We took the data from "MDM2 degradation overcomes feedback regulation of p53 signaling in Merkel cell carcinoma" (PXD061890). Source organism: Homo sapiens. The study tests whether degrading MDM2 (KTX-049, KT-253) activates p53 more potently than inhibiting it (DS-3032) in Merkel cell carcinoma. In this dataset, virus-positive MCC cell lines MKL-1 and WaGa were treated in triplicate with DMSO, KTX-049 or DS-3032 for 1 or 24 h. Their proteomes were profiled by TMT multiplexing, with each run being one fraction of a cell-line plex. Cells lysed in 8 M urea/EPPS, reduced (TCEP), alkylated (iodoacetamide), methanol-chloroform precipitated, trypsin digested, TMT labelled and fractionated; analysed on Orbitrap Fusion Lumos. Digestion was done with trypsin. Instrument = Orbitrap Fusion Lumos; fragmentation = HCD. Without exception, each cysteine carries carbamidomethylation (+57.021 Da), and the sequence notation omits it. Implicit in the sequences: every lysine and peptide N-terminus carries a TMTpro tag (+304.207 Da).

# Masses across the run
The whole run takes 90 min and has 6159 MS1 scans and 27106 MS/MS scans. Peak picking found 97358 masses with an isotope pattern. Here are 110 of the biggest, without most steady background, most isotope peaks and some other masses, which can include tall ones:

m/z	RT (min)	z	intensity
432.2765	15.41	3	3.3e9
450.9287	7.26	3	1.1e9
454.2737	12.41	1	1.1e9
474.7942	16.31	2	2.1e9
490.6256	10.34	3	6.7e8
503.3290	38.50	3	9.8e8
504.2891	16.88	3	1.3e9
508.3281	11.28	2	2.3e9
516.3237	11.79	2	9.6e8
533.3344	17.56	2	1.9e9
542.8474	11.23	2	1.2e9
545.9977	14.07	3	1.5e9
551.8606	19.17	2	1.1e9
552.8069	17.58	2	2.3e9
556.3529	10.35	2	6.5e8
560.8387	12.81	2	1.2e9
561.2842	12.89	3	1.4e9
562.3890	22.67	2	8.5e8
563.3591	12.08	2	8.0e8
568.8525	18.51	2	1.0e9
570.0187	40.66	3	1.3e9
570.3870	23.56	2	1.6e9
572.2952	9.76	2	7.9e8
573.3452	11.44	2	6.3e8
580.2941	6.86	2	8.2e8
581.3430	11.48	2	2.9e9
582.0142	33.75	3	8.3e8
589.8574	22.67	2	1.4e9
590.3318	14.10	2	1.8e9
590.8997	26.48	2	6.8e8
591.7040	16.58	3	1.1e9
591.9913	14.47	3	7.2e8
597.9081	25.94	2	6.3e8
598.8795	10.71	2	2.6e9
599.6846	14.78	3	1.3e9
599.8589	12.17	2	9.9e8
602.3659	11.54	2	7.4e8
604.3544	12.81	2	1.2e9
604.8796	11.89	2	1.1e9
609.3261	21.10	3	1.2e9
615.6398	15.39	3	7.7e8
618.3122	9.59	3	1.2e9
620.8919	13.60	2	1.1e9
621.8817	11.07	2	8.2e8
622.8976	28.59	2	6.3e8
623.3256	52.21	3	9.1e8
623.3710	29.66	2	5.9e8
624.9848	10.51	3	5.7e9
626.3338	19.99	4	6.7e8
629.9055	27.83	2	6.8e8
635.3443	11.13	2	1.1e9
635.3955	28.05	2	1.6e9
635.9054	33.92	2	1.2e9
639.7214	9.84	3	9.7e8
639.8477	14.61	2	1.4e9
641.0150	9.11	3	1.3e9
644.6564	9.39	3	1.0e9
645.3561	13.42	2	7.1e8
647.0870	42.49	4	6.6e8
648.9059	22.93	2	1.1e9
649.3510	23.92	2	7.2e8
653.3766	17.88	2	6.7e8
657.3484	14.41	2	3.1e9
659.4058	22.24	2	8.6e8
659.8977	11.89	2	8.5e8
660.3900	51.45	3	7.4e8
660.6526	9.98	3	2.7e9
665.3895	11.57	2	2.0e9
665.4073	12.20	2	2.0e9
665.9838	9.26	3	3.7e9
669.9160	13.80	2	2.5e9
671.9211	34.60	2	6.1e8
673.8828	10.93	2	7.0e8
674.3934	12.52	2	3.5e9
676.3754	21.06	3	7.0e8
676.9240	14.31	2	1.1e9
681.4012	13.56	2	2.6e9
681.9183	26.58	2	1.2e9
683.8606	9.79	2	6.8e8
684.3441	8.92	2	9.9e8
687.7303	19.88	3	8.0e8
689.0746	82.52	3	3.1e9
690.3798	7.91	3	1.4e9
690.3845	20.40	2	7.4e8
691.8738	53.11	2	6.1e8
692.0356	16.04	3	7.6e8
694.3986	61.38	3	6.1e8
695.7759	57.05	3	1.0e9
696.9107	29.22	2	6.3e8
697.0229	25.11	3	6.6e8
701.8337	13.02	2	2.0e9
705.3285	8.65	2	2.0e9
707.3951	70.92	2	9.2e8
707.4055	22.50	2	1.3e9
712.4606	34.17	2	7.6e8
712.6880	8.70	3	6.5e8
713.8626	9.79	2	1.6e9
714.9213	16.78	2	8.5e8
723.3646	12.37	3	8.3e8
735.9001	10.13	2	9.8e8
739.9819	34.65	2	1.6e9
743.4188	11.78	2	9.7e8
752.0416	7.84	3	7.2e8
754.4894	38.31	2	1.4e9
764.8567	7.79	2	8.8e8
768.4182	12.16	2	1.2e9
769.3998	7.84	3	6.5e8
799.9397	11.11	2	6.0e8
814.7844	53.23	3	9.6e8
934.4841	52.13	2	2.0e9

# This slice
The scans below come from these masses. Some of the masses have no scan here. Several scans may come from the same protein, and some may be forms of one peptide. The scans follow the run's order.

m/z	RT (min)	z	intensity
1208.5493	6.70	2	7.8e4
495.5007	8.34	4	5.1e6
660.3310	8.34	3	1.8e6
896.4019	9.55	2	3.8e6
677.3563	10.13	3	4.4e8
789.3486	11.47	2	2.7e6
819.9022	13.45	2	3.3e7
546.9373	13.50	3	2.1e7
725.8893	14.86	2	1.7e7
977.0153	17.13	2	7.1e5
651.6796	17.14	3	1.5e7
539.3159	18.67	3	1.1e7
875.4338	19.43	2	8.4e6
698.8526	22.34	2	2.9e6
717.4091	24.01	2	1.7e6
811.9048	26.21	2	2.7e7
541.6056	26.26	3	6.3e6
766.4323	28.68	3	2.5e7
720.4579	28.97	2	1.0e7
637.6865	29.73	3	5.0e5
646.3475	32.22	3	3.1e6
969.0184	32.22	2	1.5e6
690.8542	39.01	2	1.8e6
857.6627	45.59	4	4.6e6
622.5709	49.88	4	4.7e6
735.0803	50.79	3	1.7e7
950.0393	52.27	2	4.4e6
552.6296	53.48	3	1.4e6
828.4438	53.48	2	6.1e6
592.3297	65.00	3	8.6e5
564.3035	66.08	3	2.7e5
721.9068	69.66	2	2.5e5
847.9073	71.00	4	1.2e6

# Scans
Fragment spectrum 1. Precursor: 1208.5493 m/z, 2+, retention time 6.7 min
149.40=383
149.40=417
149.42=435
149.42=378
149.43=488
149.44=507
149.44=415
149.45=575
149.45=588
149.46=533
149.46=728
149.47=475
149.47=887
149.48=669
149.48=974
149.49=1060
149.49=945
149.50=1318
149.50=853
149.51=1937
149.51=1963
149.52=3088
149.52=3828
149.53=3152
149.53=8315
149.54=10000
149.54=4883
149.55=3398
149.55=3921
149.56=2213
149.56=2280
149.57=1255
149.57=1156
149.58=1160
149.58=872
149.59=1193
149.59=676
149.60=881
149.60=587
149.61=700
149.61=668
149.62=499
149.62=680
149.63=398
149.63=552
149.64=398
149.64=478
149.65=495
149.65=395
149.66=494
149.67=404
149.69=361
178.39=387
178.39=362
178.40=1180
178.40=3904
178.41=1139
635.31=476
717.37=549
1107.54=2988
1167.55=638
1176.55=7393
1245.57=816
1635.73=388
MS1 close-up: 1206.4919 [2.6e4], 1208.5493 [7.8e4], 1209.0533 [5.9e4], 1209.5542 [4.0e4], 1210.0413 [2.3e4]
Assignments: 635.31 = y6, 1107.54 = y12, 1635.73 = y19, 717.37 = b4-CH4SO, 1245.57 = b11-CH4SO, 1176.55 = parent-CH4SO++
Candidate sequences:
  M[Oxidation]AEEGGGGQGDGGSSLASGSTQR (confidence 60%)

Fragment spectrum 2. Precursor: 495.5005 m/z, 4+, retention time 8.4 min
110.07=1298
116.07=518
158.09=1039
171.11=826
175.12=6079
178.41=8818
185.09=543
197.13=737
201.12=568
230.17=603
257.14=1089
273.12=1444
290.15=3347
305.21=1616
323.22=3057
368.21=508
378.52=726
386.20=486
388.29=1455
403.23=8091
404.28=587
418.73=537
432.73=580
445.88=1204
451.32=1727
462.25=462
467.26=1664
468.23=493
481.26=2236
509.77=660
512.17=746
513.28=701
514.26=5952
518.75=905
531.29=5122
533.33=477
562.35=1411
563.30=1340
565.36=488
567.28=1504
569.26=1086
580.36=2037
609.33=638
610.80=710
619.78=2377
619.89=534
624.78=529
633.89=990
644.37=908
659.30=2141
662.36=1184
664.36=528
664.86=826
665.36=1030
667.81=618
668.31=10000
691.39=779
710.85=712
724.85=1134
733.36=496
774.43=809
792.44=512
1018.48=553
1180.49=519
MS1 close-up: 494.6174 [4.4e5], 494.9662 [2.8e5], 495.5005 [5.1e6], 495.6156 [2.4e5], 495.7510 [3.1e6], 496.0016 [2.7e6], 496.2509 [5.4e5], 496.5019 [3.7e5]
Assignments: 175.12 = y1, 290.15 = y2, 403.23 = y3, 531.29 = y4, 644.37 = y5, 1018.48 = y9, 481.26 = b6++, 509.77 = b7++, 567.28 = b8++, 610.80 = b9++, 668.31 = b10++, 724.85 = b11++, 158.09 = y1-NH3, 273.12 = y2-NH3, 386.20 = y3-NH3, 513.28 = y4-H2O, 514.26 = y4-NH3, 257.14 = y4-H2O++, 659.30 = b10-H2O++, 110.07 = immonium H, 305.21 = intact tag
Candidate sequences:
  PTGTYHGDSDLQLDR (confidence 99%)

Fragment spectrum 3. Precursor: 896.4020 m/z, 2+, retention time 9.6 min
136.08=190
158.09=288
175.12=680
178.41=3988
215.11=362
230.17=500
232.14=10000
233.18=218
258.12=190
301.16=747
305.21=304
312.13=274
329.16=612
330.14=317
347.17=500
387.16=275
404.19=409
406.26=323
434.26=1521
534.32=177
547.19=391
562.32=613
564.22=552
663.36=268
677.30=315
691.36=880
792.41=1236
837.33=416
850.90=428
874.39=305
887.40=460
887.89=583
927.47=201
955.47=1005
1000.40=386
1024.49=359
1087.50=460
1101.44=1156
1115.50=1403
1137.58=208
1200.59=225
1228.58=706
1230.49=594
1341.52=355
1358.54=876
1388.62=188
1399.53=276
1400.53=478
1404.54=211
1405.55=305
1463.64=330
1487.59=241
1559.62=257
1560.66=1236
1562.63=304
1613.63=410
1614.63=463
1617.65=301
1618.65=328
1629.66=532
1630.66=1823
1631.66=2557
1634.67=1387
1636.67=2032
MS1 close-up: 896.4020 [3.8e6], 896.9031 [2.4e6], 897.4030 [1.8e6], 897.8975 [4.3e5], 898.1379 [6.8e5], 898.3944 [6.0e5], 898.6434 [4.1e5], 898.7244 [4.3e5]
Assignments: 175.12 = y1, 232.14 = y2, 347.17 = y3, 404.19 = y4, 564.22 = y5, 677.30 = y6, 837.33 = y7, 1000.40 = y8, 1101.44 = y9, 1230.49 = y10, 1358.54 = y11, 434.26 = b1, 562.32 = b2, 691.36 = b3, 792.41 = b4, 955.47 = b5, 1115.50 = b6, 1228.58 = b7, 1388.62 = b8, 1560.66 = b10, 158.09 = y1-NH3, 215.11 = y2-NH3, 329.16 = y3-H2O, 330.14 = y3-NH3, 387.16 = y4-NH3, 547.19 = y5-NH3, 1341.52 = y11-NH3, 406.26 = a1, 534.32 = a2, 663.36 = a3, 927.47 = a5, 1087.50 = a6, 1200.59 = a7, 887.40 = parent-H2O++, 887.89 = parent-NH3++, 136.08 = immonium Y, 305.21 = intact tag
Candidate sequences:
  EQETYCICGN[Deamidated]GR (confidence 99%)

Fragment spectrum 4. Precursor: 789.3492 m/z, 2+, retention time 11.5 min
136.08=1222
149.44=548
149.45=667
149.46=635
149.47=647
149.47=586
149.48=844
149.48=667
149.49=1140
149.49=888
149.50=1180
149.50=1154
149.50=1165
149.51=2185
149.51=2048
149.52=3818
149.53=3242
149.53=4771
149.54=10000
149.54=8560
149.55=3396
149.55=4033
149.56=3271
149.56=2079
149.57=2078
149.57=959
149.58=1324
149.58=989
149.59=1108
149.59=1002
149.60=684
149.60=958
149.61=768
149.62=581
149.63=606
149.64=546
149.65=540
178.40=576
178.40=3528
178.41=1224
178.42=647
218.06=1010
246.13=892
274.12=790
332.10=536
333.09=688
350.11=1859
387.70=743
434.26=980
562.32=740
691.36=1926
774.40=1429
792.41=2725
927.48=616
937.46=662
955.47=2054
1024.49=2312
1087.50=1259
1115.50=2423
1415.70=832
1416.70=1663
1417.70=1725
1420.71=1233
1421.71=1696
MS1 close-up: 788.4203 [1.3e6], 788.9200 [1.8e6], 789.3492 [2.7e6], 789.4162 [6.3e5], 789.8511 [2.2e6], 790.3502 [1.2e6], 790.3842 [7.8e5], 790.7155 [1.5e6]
Relative to scan 3, the neutral mass is about 214.11 Da lighter. The peaks in common include scan 3's b1, b2, b3, b4, b5 and b6. Moved by the same mass: scan 3's y5 to 350.11 (y3 here).
Assignments: 350.11 = y3, 434.26 = b1, 562.32 = b2, 691.36 = b3, 792.41 = b4, 955.47 = b5, 1115.50 = b6, 332.10 = y3-H2O, 333.09 = y3-NH3, 774.40 = b4-H2O, 937.46 = b5-H2O, 927.48 = a5, 1087.50 = a6, 136.08 = immonium Y
Candidate sequences:
  EQETYCICGN (confidence 99%)

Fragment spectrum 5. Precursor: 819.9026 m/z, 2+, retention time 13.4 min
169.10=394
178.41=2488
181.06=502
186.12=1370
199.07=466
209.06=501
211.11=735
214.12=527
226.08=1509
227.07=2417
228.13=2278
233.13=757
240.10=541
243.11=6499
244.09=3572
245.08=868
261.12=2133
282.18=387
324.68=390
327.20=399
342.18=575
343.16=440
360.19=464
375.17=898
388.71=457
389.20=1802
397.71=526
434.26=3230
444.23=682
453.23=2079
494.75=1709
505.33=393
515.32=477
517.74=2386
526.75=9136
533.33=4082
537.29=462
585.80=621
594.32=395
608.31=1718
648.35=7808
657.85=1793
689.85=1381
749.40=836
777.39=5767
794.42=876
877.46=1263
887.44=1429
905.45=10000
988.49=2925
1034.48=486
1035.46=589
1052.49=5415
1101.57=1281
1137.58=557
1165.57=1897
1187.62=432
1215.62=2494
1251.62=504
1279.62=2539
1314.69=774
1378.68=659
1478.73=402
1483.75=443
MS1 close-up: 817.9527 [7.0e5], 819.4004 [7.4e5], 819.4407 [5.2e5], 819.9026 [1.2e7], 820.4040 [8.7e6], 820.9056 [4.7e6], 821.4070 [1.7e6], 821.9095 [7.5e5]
Assignments: 261.12 = y2, 360.19 = y3, 434.26 = b1, 533.33 = b2, 648.35 = b3, 777.39 = b4, 905.45 = b5, 1052.49 = b6, 1165.57 = b7, 1279.62 = b8, 1378.68 = b9, 243.11 = y2-H2O, 244.09 = y2-NH3, 342.18 = y3-H2O, 343.16 = y3-NH3, 515.32 = b2-H2O, 887.44 = b5-H2O, 988.49 = b6-CH4SO, 1034.48 = b6-H2O, 1035.46 = b6-NH3, 1101.57 = b7-CH4SO, 1215.62 = b8-CH4SO, 1314.69 = b9-CH4SO, 505.33 = a2, 749.40 = a4, 877.46 = a5, 1137.58 = a7, 1251.62 = a8, 186.12 = internal NV-CO, 214.12 = internal NV, 227.07 = internal DE-H2O, 228.13 = internal LN, 245.08 = internal DE, 327.20 = internal LNV, 375.17 = internal M[Oxidation]LN
Candidate sequences:
  EVDEQM[Oxidation]LNVQN (confidence 99%)

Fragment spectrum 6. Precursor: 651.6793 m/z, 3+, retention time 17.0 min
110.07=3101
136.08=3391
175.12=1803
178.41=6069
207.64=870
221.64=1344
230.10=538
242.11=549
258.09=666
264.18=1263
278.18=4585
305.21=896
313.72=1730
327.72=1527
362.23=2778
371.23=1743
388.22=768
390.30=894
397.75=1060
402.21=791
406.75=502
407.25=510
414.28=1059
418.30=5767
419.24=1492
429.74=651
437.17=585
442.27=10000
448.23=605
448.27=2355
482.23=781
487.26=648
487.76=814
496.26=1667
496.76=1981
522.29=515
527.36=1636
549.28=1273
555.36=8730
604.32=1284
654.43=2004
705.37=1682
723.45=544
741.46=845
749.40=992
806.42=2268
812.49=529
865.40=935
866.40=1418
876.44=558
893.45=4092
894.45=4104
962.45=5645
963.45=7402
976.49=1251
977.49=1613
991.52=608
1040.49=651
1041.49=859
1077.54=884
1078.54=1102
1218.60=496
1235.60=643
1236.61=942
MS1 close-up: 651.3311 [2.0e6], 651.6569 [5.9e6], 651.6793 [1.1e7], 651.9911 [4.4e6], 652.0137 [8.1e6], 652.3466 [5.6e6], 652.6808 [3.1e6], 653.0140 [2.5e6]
Assignments: 175.12 = y1, 448.23 = y3, 549.28 = y4, 749.40 = y6, 806.42 = y7, 893.45 = y8, 1040.49 = y9, 442.27 = b1, 221.64 = b1++, 555.36 = b2, 278.18 = b2++, 654.43 = b3, 327.72 = b3++, 741.46 = b4, 371.23 = b4++, 812.49 = b5, 406.75 = b5++, 976.49 = y9-CH4SO, 1077.54 = y10-CH4SO, 1235.60 = y12-CH4SO, 723.45 = b4-H2O, 362.23 = b4-H2O++, 397.75 = b5-H2O++, 448.27 = b6-H2O++, 414.28 = a1, 527.36 = a2, 110.07 = immonium H, 305.21 = intact tag, 407.25 = b5++ iso1, 894.45 = y8 iso1, 1078.54 = y10-CH4SO iso1, 1236.61 = y12-CH4SO iso1
Candidate sequences:
  HLVSATM[Oxidation]SGVTTCLR (confidence 99%)

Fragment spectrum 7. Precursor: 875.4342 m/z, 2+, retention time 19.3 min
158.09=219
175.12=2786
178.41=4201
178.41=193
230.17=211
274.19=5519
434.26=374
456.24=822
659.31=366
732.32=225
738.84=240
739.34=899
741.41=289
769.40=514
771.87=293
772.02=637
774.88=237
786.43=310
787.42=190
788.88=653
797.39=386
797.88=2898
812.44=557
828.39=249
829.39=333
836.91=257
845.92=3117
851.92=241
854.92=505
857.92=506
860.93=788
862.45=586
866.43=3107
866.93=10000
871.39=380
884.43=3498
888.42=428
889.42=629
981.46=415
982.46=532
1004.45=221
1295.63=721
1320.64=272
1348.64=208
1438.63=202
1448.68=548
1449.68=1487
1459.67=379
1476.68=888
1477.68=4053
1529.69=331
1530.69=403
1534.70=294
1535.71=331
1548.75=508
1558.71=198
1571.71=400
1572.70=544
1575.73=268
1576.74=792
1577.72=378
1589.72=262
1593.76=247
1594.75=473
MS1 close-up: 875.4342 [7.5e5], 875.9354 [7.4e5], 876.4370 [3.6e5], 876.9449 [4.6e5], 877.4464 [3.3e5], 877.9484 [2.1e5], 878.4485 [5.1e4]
Assignments: -
Candidate sequences: none found

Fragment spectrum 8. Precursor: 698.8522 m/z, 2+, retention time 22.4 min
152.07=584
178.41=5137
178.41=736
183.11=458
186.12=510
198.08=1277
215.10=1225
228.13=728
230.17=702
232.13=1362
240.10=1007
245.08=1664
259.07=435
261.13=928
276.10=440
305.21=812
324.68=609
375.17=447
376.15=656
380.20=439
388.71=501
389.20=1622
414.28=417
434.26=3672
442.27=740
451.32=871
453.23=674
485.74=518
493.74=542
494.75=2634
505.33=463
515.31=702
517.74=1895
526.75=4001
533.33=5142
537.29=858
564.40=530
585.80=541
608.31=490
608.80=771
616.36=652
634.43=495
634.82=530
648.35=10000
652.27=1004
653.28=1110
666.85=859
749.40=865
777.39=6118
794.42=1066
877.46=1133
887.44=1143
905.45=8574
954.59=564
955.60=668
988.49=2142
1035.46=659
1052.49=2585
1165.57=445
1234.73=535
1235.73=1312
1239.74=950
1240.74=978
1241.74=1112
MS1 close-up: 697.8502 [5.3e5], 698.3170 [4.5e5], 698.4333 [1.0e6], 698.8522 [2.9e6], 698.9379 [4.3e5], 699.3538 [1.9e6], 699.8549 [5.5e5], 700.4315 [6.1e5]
Relative to scan 5, the neutral mass is about 242.10 Da lighter. The peaks in common include that scan's b1, b2, b3, b4, b5, b6 and b7.
Assignments: 232.13 = y2, 434.26 = b1, 533.33 = b2, 648.35 = b3, 777.39 = b4, 905.45 = b5, 1052.49 = b6, 1165.57 = b7, 215.10 = y2-NH3, 515.31 = b2-H2O, 887.44 = b5-H2O, 988.49 = b6-CH4SO, 1035.46 = b6-NH3, 505.33 = a2, 749.40 = a4, 877.46 = a5, 666.85 = parent-CH4SO++, 228.13 = internal LN, 245.08 = internal DE, 261.13 = internal M[Oxidation]L, 276.10 = internal QM[Oxidation], 375.17 = internal M[Oxidation]LN, 305.21 = intact tag
Candidate sequences:
  EVDEQM[Oxidation]LNV (confidence 99%)

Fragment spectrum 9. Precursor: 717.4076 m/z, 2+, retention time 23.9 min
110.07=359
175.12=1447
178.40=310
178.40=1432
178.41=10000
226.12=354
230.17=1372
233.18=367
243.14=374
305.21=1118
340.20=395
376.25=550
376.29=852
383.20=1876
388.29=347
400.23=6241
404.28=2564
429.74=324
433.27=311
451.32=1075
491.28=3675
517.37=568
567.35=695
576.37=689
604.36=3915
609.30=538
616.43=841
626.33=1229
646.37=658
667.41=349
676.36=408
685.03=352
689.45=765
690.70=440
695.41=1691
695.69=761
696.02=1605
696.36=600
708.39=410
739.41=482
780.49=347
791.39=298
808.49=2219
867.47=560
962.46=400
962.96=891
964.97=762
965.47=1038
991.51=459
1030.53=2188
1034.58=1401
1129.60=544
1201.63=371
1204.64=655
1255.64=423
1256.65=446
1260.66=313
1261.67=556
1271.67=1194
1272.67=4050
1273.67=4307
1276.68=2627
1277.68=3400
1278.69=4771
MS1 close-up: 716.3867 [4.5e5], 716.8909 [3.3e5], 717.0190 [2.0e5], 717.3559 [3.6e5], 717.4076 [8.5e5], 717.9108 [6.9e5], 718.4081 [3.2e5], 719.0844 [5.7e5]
Assignments: 175.12 = y1, 400.23 = y4, 626.33 = y6, 739.41 = y7, 867.47 = y8, 1030.53 = y9, 404.28 = b1, 567.35 = b2, 695.41 = b3, 808.49 = b4, 1034.58 = b6, 383.20 = y4-NH3, 609.30 = y6-NH3, 376.29 = a1, 667.41 = a3, 780.49 = a4, 226.12 = internal PGA, 305.21 = intact tag
Candidate sequences:
  VYQLPEPGAR (confidence 99%)

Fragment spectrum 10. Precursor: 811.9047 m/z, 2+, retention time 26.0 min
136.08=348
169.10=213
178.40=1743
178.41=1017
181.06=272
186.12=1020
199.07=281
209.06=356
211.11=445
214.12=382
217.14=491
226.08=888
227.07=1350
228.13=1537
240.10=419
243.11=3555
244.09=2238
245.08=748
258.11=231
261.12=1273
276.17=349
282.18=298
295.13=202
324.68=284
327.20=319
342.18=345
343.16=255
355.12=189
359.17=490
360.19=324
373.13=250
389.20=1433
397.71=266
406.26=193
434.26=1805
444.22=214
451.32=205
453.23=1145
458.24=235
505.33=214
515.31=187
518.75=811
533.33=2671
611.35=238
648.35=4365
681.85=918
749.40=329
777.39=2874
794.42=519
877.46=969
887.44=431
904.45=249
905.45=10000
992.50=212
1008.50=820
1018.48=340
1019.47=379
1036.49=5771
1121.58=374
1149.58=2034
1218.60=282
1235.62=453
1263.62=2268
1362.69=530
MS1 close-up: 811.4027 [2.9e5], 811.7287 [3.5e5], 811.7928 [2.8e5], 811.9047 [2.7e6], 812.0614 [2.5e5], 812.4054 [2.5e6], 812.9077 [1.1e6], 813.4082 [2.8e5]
Relative to scan 5, the neutral mass is about 16.00 Da lighter. The peaks in common include that scan's b1, b2, b3, b4, b5, y2 and y3. Moved by the same mass: scan 5's b6 to 1036.49, b7 to 1149.58, b8 to 1263.62, b9 to 1362.69.
Assignments: 261.12 = y2, 360.19 = y3, 434.26 = b1, 533.33 = b2, 648.35 = b3, 777.39 = b4, 905.45 = b5, 1036.49 = b6, 1149.58 = b7, 1263.62 = b8, 1362.69 = b9, 243.11 = y2-H2O, 244.09 = y2-NH3, 342.18 = y3-H2O, 343.16 = y3-NH3, 515.31 = b2-H2O, 887.44 = b5-H2O, 1018.48 = b6-H2O, 1019.47 = b6-NH3, 406.26 = a1, 505.33 = a2, 749.40 = a4, 877.46 = a5, 1008.50 = a6, 1121.58 = a7, 1235.62 = a8, 186.12 = internal NV-CO, 214.12 = internal NV, 227.07 = internal DE-H2O, 228.13 = internal LN, 240.10 = internal EQ-H2O, 245.08 = internal DE, 258.11 = internal EQ, 327.20 = internal LNV, 355.12 = internal DEQ-H2O, 359.17 = internal MLN, 373.13 = internal DEQ, 458.24 = internal MLNV
Candidate sequences:
  EVDEQMLNVQN (confidence 99%)

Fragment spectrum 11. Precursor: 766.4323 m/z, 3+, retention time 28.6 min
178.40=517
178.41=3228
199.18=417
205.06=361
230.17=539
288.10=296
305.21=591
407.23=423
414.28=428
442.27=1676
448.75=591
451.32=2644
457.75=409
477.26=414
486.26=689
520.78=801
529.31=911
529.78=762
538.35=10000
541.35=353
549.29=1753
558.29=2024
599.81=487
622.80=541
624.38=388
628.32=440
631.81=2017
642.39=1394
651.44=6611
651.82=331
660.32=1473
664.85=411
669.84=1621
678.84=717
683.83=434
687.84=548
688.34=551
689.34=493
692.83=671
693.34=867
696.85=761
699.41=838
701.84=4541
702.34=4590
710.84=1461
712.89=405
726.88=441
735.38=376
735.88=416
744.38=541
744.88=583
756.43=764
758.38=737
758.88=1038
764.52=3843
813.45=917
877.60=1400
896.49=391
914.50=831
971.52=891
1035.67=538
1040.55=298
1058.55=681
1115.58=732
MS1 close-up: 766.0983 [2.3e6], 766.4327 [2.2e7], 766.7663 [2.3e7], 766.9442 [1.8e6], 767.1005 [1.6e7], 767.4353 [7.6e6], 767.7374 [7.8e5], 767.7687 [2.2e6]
Assignments: 451.32 = y1, 538.35 = y2, 651.44 = y3, 764.52 = y4, 877.60 = y5, 1035.67 = y7, 442.27 = b1, 529.31 = b2, 642.39 = b3, 699.41 = b4, 756.43 = b5, 813.45 = b6, 407.23 = b6++, 914.50 = b7, 457.75 = b7++, 971.52 = b8, 486.26 = b8++, 1058.55 = b9, 529.78 = b9++, 1115.58 = b10, 558.29 = b10++, 631.81 = b11++, 660.32 = b12++, 710.84 = b13++, 624.38 = b3-H2O, 896.49 = b7-H2O, 448.75 = b7-H2O++, 477.26 = b8-H2O++, 1040.55 = b9-H2O, 520.78 = b9-H2O++, 549.29 = b10-H2O++, 622.80 = b11-H2O++, 701.84 = b13-H2O++, 758.38 = b14-H2O++, 414.28 = a1, 205.06 = internal GM[Oxidation], 305.21 = intact tag, 702.34 = b13-H2O++ iso1, 758.88 = b14-H2O++ iso1
Candidate sequences:
  HSLGGGTGSGM[Oxidation]GTLLISK (confidence 50%)
  HSLGGGTGSGM[Oxidation]GTLLLSK (confidence 50%)
Leucine and isoleucine cannot be told apart here.

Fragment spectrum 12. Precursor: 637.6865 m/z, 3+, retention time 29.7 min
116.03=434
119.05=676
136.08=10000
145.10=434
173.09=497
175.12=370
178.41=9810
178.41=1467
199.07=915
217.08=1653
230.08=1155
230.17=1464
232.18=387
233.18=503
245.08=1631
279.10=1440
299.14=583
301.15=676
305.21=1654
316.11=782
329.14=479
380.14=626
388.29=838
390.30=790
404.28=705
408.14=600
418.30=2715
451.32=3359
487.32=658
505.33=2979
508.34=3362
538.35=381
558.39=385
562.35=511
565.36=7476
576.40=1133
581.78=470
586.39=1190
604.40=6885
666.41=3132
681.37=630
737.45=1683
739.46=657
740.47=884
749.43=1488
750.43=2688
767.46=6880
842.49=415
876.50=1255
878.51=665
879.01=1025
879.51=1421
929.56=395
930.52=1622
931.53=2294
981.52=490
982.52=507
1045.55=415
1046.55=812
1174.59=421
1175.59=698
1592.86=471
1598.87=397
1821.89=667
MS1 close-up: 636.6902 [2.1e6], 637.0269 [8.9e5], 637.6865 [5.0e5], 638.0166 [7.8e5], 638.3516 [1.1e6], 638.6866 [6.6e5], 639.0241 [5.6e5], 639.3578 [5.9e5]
Assignments: 451.32 = y1, 508.34 = y2, 565.36 = y3, 666.41 = y4, 737.45 = y5, 981.52 = y7, 418.30 = b1, 505.33 = b2, 604.40 = b3, 767.46 = b4, 930.52 = b5, 1045.55 = b6, 1174.59 = b7, 487.32 = b2-H2O, 586.39 = b3-H2O, 390.30 = a1, 576.40 = a3, 739.46 = a4, 145.10 = internal AT-CO, 173.09 = internal AT, 217.08 = internal N[Deamidated]E-CO, 245.08 = internal N[Deamidated]E, 279.10 = internal YN[Deamidated], 316.11 = internal N[Deamidated]EA, 408.14 = internal YN[Deamidated]E, 136.08 = immonium Y, 305.21 = intact tag, 982.52 = y7 iso1
Candidate sequences:
  ISVYYN[Deamidated]EATGGK (confidence 99%)

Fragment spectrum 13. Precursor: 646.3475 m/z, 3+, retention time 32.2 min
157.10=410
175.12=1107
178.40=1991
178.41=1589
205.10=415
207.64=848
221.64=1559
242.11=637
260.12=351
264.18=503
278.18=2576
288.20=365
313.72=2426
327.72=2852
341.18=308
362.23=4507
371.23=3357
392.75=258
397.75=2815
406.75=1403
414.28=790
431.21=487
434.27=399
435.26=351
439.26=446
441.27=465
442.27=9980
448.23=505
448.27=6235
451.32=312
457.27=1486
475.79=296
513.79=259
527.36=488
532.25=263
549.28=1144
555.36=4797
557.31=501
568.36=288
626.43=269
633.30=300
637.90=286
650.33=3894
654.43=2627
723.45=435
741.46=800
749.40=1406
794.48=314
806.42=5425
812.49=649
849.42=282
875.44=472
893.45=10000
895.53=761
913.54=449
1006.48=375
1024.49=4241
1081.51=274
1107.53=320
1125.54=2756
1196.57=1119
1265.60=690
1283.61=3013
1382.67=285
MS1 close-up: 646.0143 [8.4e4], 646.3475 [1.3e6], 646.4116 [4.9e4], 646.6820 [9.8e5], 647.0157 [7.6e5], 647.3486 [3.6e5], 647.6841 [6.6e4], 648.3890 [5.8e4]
Compared with scan 6, the neutral mass is about 16.00 Da lighter. Recurring here: that scan's b5, b5++, y1, y3, y4, y6, y7 and y8. Moved by the same mass: that scan's y9 to 1024.49.
Assignments: 175.12 = y1, 288.20 = y2, 448.23 = y3, 549.28 = y4, 650.33 = y5, 749.40 = y6, 806.42 = y7, 893.45 = y8, 1024.49 = y9, 1125.54 = y10, 1196.57 = y11, 1283.61 = y12, 1382.67 = y13, 442.27 = b1, 221.64 = b1++, 555.36 = b2, 278.18 = b2++, 654.43 = b3, 327.72 = b3++, 741.46 = b4, 371.23 = b4++, 812.49 = b5, 406.75 = b5++, 913.54 = b6, 457.27 = b6++, 431.21 = y3-NH3, 532.25 = y4-NH3, 633.30 = y5-NH3, 875.44 = y8-H2O, 1006.48 = y9-H2O, 1107.53 = y10-H2O, 1265.60 = y12-H2O, 723.45 = b4-H2O, 362.23 = b4-H2O++, 794.48 = b5-H2O, 397.75 = b5-H2O++, 895.53 = b6-H2O, 448.27 = b6-H2O++, 513.79 = b7-H2O++, 557.31 = b8-H2O++, 414.28 = a1, 527.36 = a2, 626.43 = a3, 157.10 = internal GV, 242.11 = internal SAT-H2O, 260.12 = internal SAT
Candidate sequences:
  HLVSATMSGVTTCLR (confidence 99%)

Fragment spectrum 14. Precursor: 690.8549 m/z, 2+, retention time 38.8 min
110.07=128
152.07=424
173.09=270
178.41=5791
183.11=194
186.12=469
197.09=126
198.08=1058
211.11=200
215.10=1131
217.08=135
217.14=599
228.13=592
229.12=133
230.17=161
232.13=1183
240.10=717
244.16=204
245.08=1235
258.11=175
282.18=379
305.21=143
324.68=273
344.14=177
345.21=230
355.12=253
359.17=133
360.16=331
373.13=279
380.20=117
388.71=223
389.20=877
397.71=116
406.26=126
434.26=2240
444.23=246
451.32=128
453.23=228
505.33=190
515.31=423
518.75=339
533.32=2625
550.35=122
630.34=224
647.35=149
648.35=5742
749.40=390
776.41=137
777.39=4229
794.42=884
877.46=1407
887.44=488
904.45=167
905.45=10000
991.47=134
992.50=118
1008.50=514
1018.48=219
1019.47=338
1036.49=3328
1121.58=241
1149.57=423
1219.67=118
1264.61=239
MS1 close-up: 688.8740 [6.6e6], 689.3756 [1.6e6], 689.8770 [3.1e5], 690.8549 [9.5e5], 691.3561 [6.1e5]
Relative to scan 8, the neutral mass is about 15.99 Da lighter. Recurring here: scan 8's b1, b2, b3, b4, b5 and y2. Moved by the same mass: scan 8's b6 to 1036.49, b7 to 1149.57.
Assignments: 232.13 = y2, 345.21 = y3, 434.26 = b1, 533.32 = b2, 648.35 = b3, 777.39 = b4, 905.45 = b5, 1036.49 = b6, 1149.57 = b7, 215.10 = y2-NH3, 515.31 = b2-H2O, 630.34 = b3-H2O, 887.44 = b5-H2O, 1018.48 = b6-H2O, 1019.47 = b6-NH3, 406.26 = a1, 505.33 = a2, 749.40 = a4, 877.46 = a5, 1008.50 = a6, 1121.58 = a7, 217.08 = internal DE-CO, 228.13 = internal LN, 240.10 = internal EQ-H2O, 245.08 = internal DE, 258.11 = internal EQ, 344.14 = internal VDE, 355.12 = internal DEQ-H2O, 359.17 = internal MLN, 373.13 = internal DEQ, 305.21 = intact tag
Candidate sequences:
  EVDEQMLNV (confidence 99%)

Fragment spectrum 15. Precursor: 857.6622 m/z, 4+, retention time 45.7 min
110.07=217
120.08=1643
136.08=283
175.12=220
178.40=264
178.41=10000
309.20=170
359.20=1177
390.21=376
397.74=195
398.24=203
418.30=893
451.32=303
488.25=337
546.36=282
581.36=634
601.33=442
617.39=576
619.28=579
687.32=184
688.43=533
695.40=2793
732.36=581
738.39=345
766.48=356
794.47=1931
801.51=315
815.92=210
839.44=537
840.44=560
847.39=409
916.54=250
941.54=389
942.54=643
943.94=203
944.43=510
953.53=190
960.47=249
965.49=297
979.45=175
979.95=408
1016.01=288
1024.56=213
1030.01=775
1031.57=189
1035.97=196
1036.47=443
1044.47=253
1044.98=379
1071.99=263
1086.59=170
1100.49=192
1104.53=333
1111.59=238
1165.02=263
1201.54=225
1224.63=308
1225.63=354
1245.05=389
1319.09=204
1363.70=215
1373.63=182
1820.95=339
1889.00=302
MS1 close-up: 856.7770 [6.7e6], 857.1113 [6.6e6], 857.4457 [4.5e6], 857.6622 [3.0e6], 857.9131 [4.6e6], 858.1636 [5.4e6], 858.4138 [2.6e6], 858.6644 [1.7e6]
Assignments: 175.12 = y1, 359.20 = y3, 488.25 = y4, 601.33 = y5, 738.39 = y6, 839.44 = y7, 1224.63 = y11, 418.30 = b1, 581.36 = b2, 695.40 = b3, 794.47 = b4, 941.54 = b5, 766.48 = a4, 110.07 = immonium H, 120.08 = immonium F, 136.08 = immonium Y, 840.44 = y7 iso1, 1225.63 = y11 iso1
Candidate sequences:
  LYNVFSGQEEASYNCHNSAITHLEPSR (confidence 90%)

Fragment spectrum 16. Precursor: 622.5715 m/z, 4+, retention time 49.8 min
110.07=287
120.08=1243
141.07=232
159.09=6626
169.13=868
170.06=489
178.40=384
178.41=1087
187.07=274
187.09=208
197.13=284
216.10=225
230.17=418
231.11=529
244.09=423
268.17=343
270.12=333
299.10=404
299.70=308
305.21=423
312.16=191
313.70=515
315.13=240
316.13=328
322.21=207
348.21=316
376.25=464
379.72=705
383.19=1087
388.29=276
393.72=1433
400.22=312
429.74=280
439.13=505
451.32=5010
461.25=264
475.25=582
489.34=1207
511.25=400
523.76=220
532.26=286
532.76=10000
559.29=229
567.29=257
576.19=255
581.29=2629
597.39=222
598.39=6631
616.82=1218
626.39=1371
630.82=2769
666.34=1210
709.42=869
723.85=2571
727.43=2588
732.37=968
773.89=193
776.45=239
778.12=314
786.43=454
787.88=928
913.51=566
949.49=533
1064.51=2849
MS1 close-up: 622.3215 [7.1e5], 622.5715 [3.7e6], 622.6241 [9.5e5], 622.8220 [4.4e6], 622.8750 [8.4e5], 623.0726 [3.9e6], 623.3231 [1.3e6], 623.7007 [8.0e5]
Assignments: 451.32 = y1, 598.39 = y2, 299.70 = y2++, 727.43 = y3, 913.51 = y4, 376.25 = b1, 489.34 = b2, 626.39 = b3, 313.70 = b3++, 786.43 = b4, 393.72 = b4++, 949.49 = b5, 475.25 = b5++, 1064.51 = b6, 532.76 = b6++, 581.29 = b7++, 630.82 = b8++, 666.34 = b9++, 723.85 = b10++, 787.88 = b11++, 709.42 = y3-H2O, 523.76 = b6-H2O++, 169.13 = internal PV-CO, 187.07 = internal AD, 197.13 = internal PV, 244.09 = internal DQ, 268.17 = internal PVA, 312.16 = internal DPV, 315.13 = internal ADQ, 316.13 = internal WE, 383.19 = internal DPVA, 439.13 = internal CYD, 511.25 = internal PVADQ, 576.19 = internal HCYD, 110.07 = immonium H, 120.08 = immonium F, 159.09 = immonium W, 305.21 = intact tag
Candidate sequences:
  ALHCYDPVADQWEFK (confidence 99%)

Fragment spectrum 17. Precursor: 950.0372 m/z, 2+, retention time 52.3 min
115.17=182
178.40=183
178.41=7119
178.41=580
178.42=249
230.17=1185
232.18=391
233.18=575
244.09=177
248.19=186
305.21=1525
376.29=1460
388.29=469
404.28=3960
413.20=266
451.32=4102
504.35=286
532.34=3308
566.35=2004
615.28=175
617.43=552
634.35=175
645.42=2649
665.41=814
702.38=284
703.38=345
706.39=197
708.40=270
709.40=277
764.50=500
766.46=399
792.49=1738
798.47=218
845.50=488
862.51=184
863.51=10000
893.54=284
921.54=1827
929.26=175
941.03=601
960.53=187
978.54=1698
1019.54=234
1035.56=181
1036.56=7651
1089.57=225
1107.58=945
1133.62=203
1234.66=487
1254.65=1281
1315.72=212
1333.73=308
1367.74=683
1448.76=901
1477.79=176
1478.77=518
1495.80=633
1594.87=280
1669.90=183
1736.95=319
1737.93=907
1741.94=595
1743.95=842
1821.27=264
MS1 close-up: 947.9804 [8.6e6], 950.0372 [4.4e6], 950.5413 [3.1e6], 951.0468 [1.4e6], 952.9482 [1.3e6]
Assignments: 451.32 = y1, 566.35 = y2, 665.41 = y3, 766.46 = y4, 863.51 = y5, 978.54 = y6, 1107.58 = y7, 1254.65 = y8, 1367.74 = y9, 1495.80 = y10, 404.28 = b1, 532.34 = b2, 645.42 = b3, 792.49 = b4, 921.54 = b5, 1036.56 = b6, 1133.62 = b7, 1234.66 = b8, 1333.73 = b9, 1448.76 = b10, 845.50 = y5-H2O, 960.53 = y6-H2O, 1089.57 = y7-H2O, 1477.79 = y10-H2O, 1478.77 = y10-NH3, 1019.54 = b6-NH3, 1315.72 = b9-H2O, 376.29 = a1, 504.35 = a2, 617.43 = a3, 764.50 = a4, 893.54 = a5, 941.03 = parent-H2O++, 413.20 = internal DPTV, 305.21 = intact tag
Candidate sequences:
  VQLFEDPTVDK (confidence 99%)

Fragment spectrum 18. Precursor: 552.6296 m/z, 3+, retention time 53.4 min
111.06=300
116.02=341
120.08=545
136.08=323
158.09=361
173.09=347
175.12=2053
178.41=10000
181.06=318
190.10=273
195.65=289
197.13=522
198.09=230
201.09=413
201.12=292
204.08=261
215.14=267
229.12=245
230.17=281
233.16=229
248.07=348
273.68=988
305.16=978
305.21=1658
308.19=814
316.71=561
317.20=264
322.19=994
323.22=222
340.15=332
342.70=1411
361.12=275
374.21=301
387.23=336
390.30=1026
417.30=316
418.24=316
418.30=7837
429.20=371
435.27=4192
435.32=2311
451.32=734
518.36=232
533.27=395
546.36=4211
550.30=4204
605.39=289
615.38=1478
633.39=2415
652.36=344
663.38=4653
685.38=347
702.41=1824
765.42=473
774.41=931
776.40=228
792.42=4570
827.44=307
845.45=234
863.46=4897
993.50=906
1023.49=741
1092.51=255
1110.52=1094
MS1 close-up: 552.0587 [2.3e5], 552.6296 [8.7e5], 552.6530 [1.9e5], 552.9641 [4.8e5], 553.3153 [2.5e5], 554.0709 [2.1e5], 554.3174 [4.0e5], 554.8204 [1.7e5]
Assignments: 175.12 = y1, 322.19 = y2, 435.27 = y3, 550.30 = y4, 663.38 = y5, 792.42 = y6, 863.46 = y7, 1023.49 = y8, 1110.52 = y9, 418.30 = b1, 546.36 = b2, 633.39 = b3, 993.50 = b6, 158.09 = y1-NH3, 305.16 = y2-NH3, 418.24 = y3-NH3, 533.27 = y4-NH3, 774.41 = y6-H2O, 845.45 = y7-H2O, 1092.51 = y9-H2O, 615.38 = b3-H2O, 776.40 = b4-NH3, 390.30 = a1, 518.36 = a2, 605.39 = a3, 173.09 = internal AE-CO, 201.09 = internal AE, 201.12 = internal ID-CO, 229.12 = internal ID, 248.07 = internal SC, 361.12 = internal CAE, 429.20 = internal AEID, 120.08 = immonium F, 305.21 = intact tag
Candidate sequences:
  LQSCAEIDLFR (confidence 99%)

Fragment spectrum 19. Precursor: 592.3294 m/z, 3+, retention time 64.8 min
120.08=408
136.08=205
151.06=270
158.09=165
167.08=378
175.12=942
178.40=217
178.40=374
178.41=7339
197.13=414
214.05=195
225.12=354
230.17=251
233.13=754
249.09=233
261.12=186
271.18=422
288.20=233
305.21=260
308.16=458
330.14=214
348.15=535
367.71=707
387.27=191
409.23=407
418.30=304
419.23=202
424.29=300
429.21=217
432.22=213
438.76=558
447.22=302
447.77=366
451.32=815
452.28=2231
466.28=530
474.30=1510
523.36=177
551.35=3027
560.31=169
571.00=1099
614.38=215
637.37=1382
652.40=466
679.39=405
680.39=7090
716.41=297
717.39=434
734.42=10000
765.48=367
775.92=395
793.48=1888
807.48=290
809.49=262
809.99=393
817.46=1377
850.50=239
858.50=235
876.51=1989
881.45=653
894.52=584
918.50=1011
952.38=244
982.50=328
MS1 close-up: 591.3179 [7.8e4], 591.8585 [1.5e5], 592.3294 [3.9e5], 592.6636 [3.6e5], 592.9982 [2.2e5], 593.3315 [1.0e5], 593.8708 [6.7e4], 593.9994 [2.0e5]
Assignments: 175.12 = y1, 288.20 = y2, 387.27 = y3, 474.30 = y4, 637.37 = y5, 734.42 = y6, 367.71 = y6++, 881.45 = y7, 982.50 = y8, 452.28 = b1, 551.35 = b2, 680.39 = b3, 793.48 = b4, 894.52 = b5, 158.09 = y1-NH3, 271.18 = y2-NH3, 716.41 = y6-H2O, 717.39 = y6-NH3, 817.46 = y7-CH4SO, 432.22 = y7-H2O++, 918.50 = y8-CH4SO, 876.51 = b5-H2O, 424.29 = a1, 523.36 = a2, 652.40 = a3, 765.48 = a4, 571.00 = parent-CH4SO+++, 233.13 = internal PY-CO, 249.09 = internal TM[Oxidation], 261.12 = internal PY, 330.14 = internal PYS-H2O, 348.15 = internal PYS, 447.22 = internal PYSV, 560.31 = internal PYSVI, 120.08 = immonium F, 136.08 = immonium Y, 305.21 = intact tag
Candidate sequences:
  FVELTM[Oxidation]PYSVIR (confidence 99%)

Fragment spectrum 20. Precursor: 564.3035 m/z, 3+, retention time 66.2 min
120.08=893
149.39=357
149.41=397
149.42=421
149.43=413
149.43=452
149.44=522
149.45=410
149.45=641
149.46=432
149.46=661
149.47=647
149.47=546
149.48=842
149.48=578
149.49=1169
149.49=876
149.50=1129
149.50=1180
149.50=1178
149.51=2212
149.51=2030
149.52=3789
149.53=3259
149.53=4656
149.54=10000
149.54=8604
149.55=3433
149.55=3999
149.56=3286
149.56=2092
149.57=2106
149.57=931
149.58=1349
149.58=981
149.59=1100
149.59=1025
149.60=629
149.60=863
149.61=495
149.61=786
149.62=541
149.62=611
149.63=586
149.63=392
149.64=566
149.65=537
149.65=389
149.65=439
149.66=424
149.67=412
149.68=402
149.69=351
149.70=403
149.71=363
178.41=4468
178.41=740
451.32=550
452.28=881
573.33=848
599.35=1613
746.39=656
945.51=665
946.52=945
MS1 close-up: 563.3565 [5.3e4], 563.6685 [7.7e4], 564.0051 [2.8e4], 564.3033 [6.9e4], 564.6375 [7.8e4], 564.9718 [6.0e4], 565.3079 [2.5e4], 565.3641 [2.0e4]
Assignments: -
Candidate sequences: no confident match

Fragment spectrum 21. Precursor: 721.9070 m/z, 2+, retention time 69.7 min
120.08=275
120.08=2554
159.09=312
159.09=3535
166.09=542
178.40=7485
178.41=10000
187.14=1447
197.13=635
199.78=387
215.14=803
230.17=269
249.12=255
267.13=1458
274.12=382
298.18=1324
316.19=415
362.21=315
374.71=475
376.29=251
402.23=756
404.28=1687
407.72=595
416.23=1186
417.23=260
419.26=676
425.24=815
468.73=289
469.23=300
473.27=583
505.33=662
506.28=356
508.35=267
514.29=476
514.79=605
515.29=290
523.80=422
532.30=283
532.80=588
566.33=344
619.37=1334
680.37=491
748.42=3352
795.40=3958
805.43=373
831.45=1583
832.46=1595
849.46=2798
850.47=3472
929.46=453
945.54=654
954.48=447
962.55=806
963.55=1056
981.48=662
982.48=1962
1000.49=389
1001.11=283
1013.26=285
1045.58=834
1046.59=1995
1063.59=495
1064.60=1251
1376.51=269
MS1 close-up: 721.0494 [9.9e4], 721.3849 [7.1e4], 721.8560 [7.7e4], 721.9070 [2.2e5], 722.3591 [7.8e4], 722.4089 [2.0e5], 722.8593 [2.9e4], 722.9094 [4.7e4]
Assignments: 166.09 = y1, 267.13 = y2, 404.28 = b1, 505.33 = b2, 619.37 = b3, 748.42 = b4, 849.46 = b5, 962.55 = b6, 1063.59 = b7, 249.12 = y2-H2O, 362.21 = y3-H2O, 831.45 = b5-H2O, 1045.58 = b7-H2O, 376.29 = a1, 298.18 = internal TLT-H2O, 316.19 = internal TLT, 120.08 = immonium F, 832.46 = b5-H2O iso1
Candidate sequences:
  VTNETLTLTF (confidence 99%)

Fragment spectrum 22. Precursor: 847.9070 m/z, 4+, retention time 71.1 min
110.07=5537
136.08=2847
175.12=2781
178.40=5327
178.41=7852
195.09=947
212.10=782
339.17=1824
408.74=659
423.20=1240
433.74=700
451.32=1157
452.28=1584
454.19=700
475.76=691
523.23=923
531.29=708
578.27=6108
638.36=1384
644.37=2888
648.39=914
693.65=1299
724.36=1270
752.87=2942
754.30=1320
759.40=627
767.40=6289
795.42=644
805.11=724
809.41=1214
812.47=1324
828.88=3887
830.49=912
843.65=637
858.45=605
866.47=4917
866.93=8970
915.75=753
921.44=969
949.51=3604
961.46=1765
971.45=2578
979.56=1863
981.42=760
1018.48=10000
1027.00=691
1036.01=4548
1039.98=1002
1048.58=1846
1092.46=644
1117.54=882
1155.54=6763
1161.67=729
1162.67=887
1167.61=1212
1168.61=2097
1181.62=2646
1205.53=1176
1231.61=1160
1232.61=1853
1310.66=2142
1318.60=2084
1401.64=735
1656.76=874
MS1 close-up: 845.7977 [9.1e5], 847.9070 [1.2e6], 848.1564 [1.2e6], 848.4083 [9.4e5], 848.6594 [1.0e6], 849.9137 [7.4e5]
Relative to scan 2, this peptide measures about 1409.63 Da heavier. Shared peaks include scan 2's y1, y4, y5 and y9.
Assignments: 175.12 = y1, 531.29 = y4, 644.37 = y5, 759.40 = y6, 961.46 = y8, 1018.48 = y9, 1155.54 = y10, 578.27 = y10++, 1318.60 = y11, 1401.64 = y12, 1656.76 = y15, 828.88 = y15++, 971.45 = y18++, 1039.98 = y19++, 693.65 = y19+++, 1205.53 = y22++, 452.28 = b1, 638.36 = b2, 767.40 = b3, 866.47 = b4, 979.56 = b5, 1181.62 = b7, 1310.66 = b8, 724.36 = b9++, 752.87 = b10++, 809.41 = b11++, 866.93 = b12++, 1036.01 = b16++, 1117.54 = b17++, 915.75 = b22+++, 1048.58 = b6-H2O, 1027.00 = b16-H2O++, 843.65 = parent-NH3++++, 195.09 = internal HG, 339.17 = internal PTGT[Dehydrated], 423.20 = internal HGID, 110.07 = immonium H, 136.08 = immonium Y
Candidate sequences:
  FWEVISDEHGIDPTGT[Dehydrated]YHGDSDLQLDR (confidence 75%)
  FWEVISDEHGIDPT[Dehydrated]GTYHGDSDLQLDR (confidence 15%)
The site of the modification is ambiguous.

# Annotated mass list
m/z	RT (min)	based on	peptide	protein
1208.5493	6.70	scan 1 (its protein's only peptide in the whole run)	M[Oxidation]AEEGGGGQGDGGSSLASGSTQR (uncertain)	FBXO28, if the peptide is right (rests on one peptide)
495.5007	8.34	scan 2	PTGTYHGDSDLQLDR	TUBB
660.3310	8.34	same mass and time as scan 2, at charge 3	PTGTYHGDSDLQLDR	TUBB
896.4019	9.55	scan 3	EQETYCICGN[Deamidated]GR	A2M of Bos taurus, a contaminant
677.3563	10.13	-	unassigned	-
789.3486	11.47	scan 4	EQETYCICGN	A2M of Bos taurus, a contaminant
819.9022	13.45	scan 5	EVDEQM[Oxidation]LNVQN	TUBB (or a close relative)
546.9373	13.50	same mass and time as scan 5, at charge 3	EVDEQM[Oxidation]LNVQN	TUBB (or a close relative)
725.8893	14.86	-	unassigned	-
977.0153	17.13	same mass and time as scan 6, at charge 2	HLVSATM[Oxidation]SGVTTCLR	TUBB (or a close relative)
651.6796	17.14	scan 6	HLVSATM[Oxidation]SGVTTCLR	TUBB (or a close relative)
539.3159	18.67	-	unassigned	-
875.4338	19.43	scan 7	unassigned	-
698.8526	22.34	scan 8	EVDEQM[Oxidation]LNV	TUBB (or a close relative)
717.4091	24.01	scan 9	VYQLPEPGAR	KLHL26
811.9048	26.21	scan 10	EVDEQMLNVQN	TUBB (or a close relative)
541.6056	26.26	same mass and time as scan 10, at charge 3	EVDEQMLNVQN	TUBB (or a close relative)
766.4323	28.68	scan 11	HSLGGGTGSGM[Oxidation]GTLLISK (I or L uncertain)	TUBB (or a close relative)
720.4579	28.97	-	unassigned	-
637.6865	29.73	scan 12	ISVYYN[Deamidated]EATGGK	TUBB
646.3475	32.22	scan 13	HLVSATMSGVTTCLR	TUBB (or a close relative)
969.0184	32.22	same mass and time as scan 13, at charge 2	HLVSATMSGVTTCLR	TUBB (or a close relative)
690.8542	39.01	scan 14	EVDEQMLNV	TUBB (or a close relative)
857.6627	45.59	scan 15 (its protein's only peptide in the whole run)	LYNVFSGQEEASYNCHNSAITHLEPSR	DCAF1 (rests on one peptide)
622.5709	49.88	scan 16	ALHCYDPVADQWEFK	KLHL26
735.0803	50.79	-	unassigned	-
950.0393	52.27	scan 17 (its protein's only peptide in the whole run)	VQLFEDPTVDK	MNAT1 (rests on one peptide)
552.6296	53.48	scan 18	LQSCAEIDLFR	KLHL26
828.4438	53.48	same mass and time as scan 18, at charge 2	LQSCAEIDLFR	KLHL26
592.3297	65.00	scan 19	FVELTM[Oxidation]PYSVIR	A2M of Bos taurus (or a close relative), a contaminant
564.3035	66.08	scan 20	unassigned	-
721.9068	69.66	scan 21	VTNETLTLTF	A2M of Bos taurus, a contaminant
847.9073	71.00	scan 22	FWEVISDEHGIDPTGT[Dehydrated]YHGDSDLQLDR (site uncertain)	TUBB

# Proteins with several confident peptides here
- Scans 2, 5, 6, 8, 10, 11, 12, 13, 14 and 22: 7 peptides of Tubulin beta chain (TUBB, P07437). These scans cover residues 20-58, 137-154, 227-241 and 325-335 of its 444 residues. 4 of the peptides could also come from a close relative.
- Scans 3, 4, 19 and 21: 4 peptides of Alpha-2-macroglobulin (A2M, Q7SIH1, Bos taurus), a common contaminant. These scans cover residues 795-806, 843-854 and 1458-1467 of its 1510 residues. 1 of the peptides could also come from a close relative.
- Scans 9, 16 and 18: 3 peptides of Kelch-like protein 26 (KLHL26, Q53HC5). These scans cover residues 218-228, 330-339 and 477-491 of its 615 residues.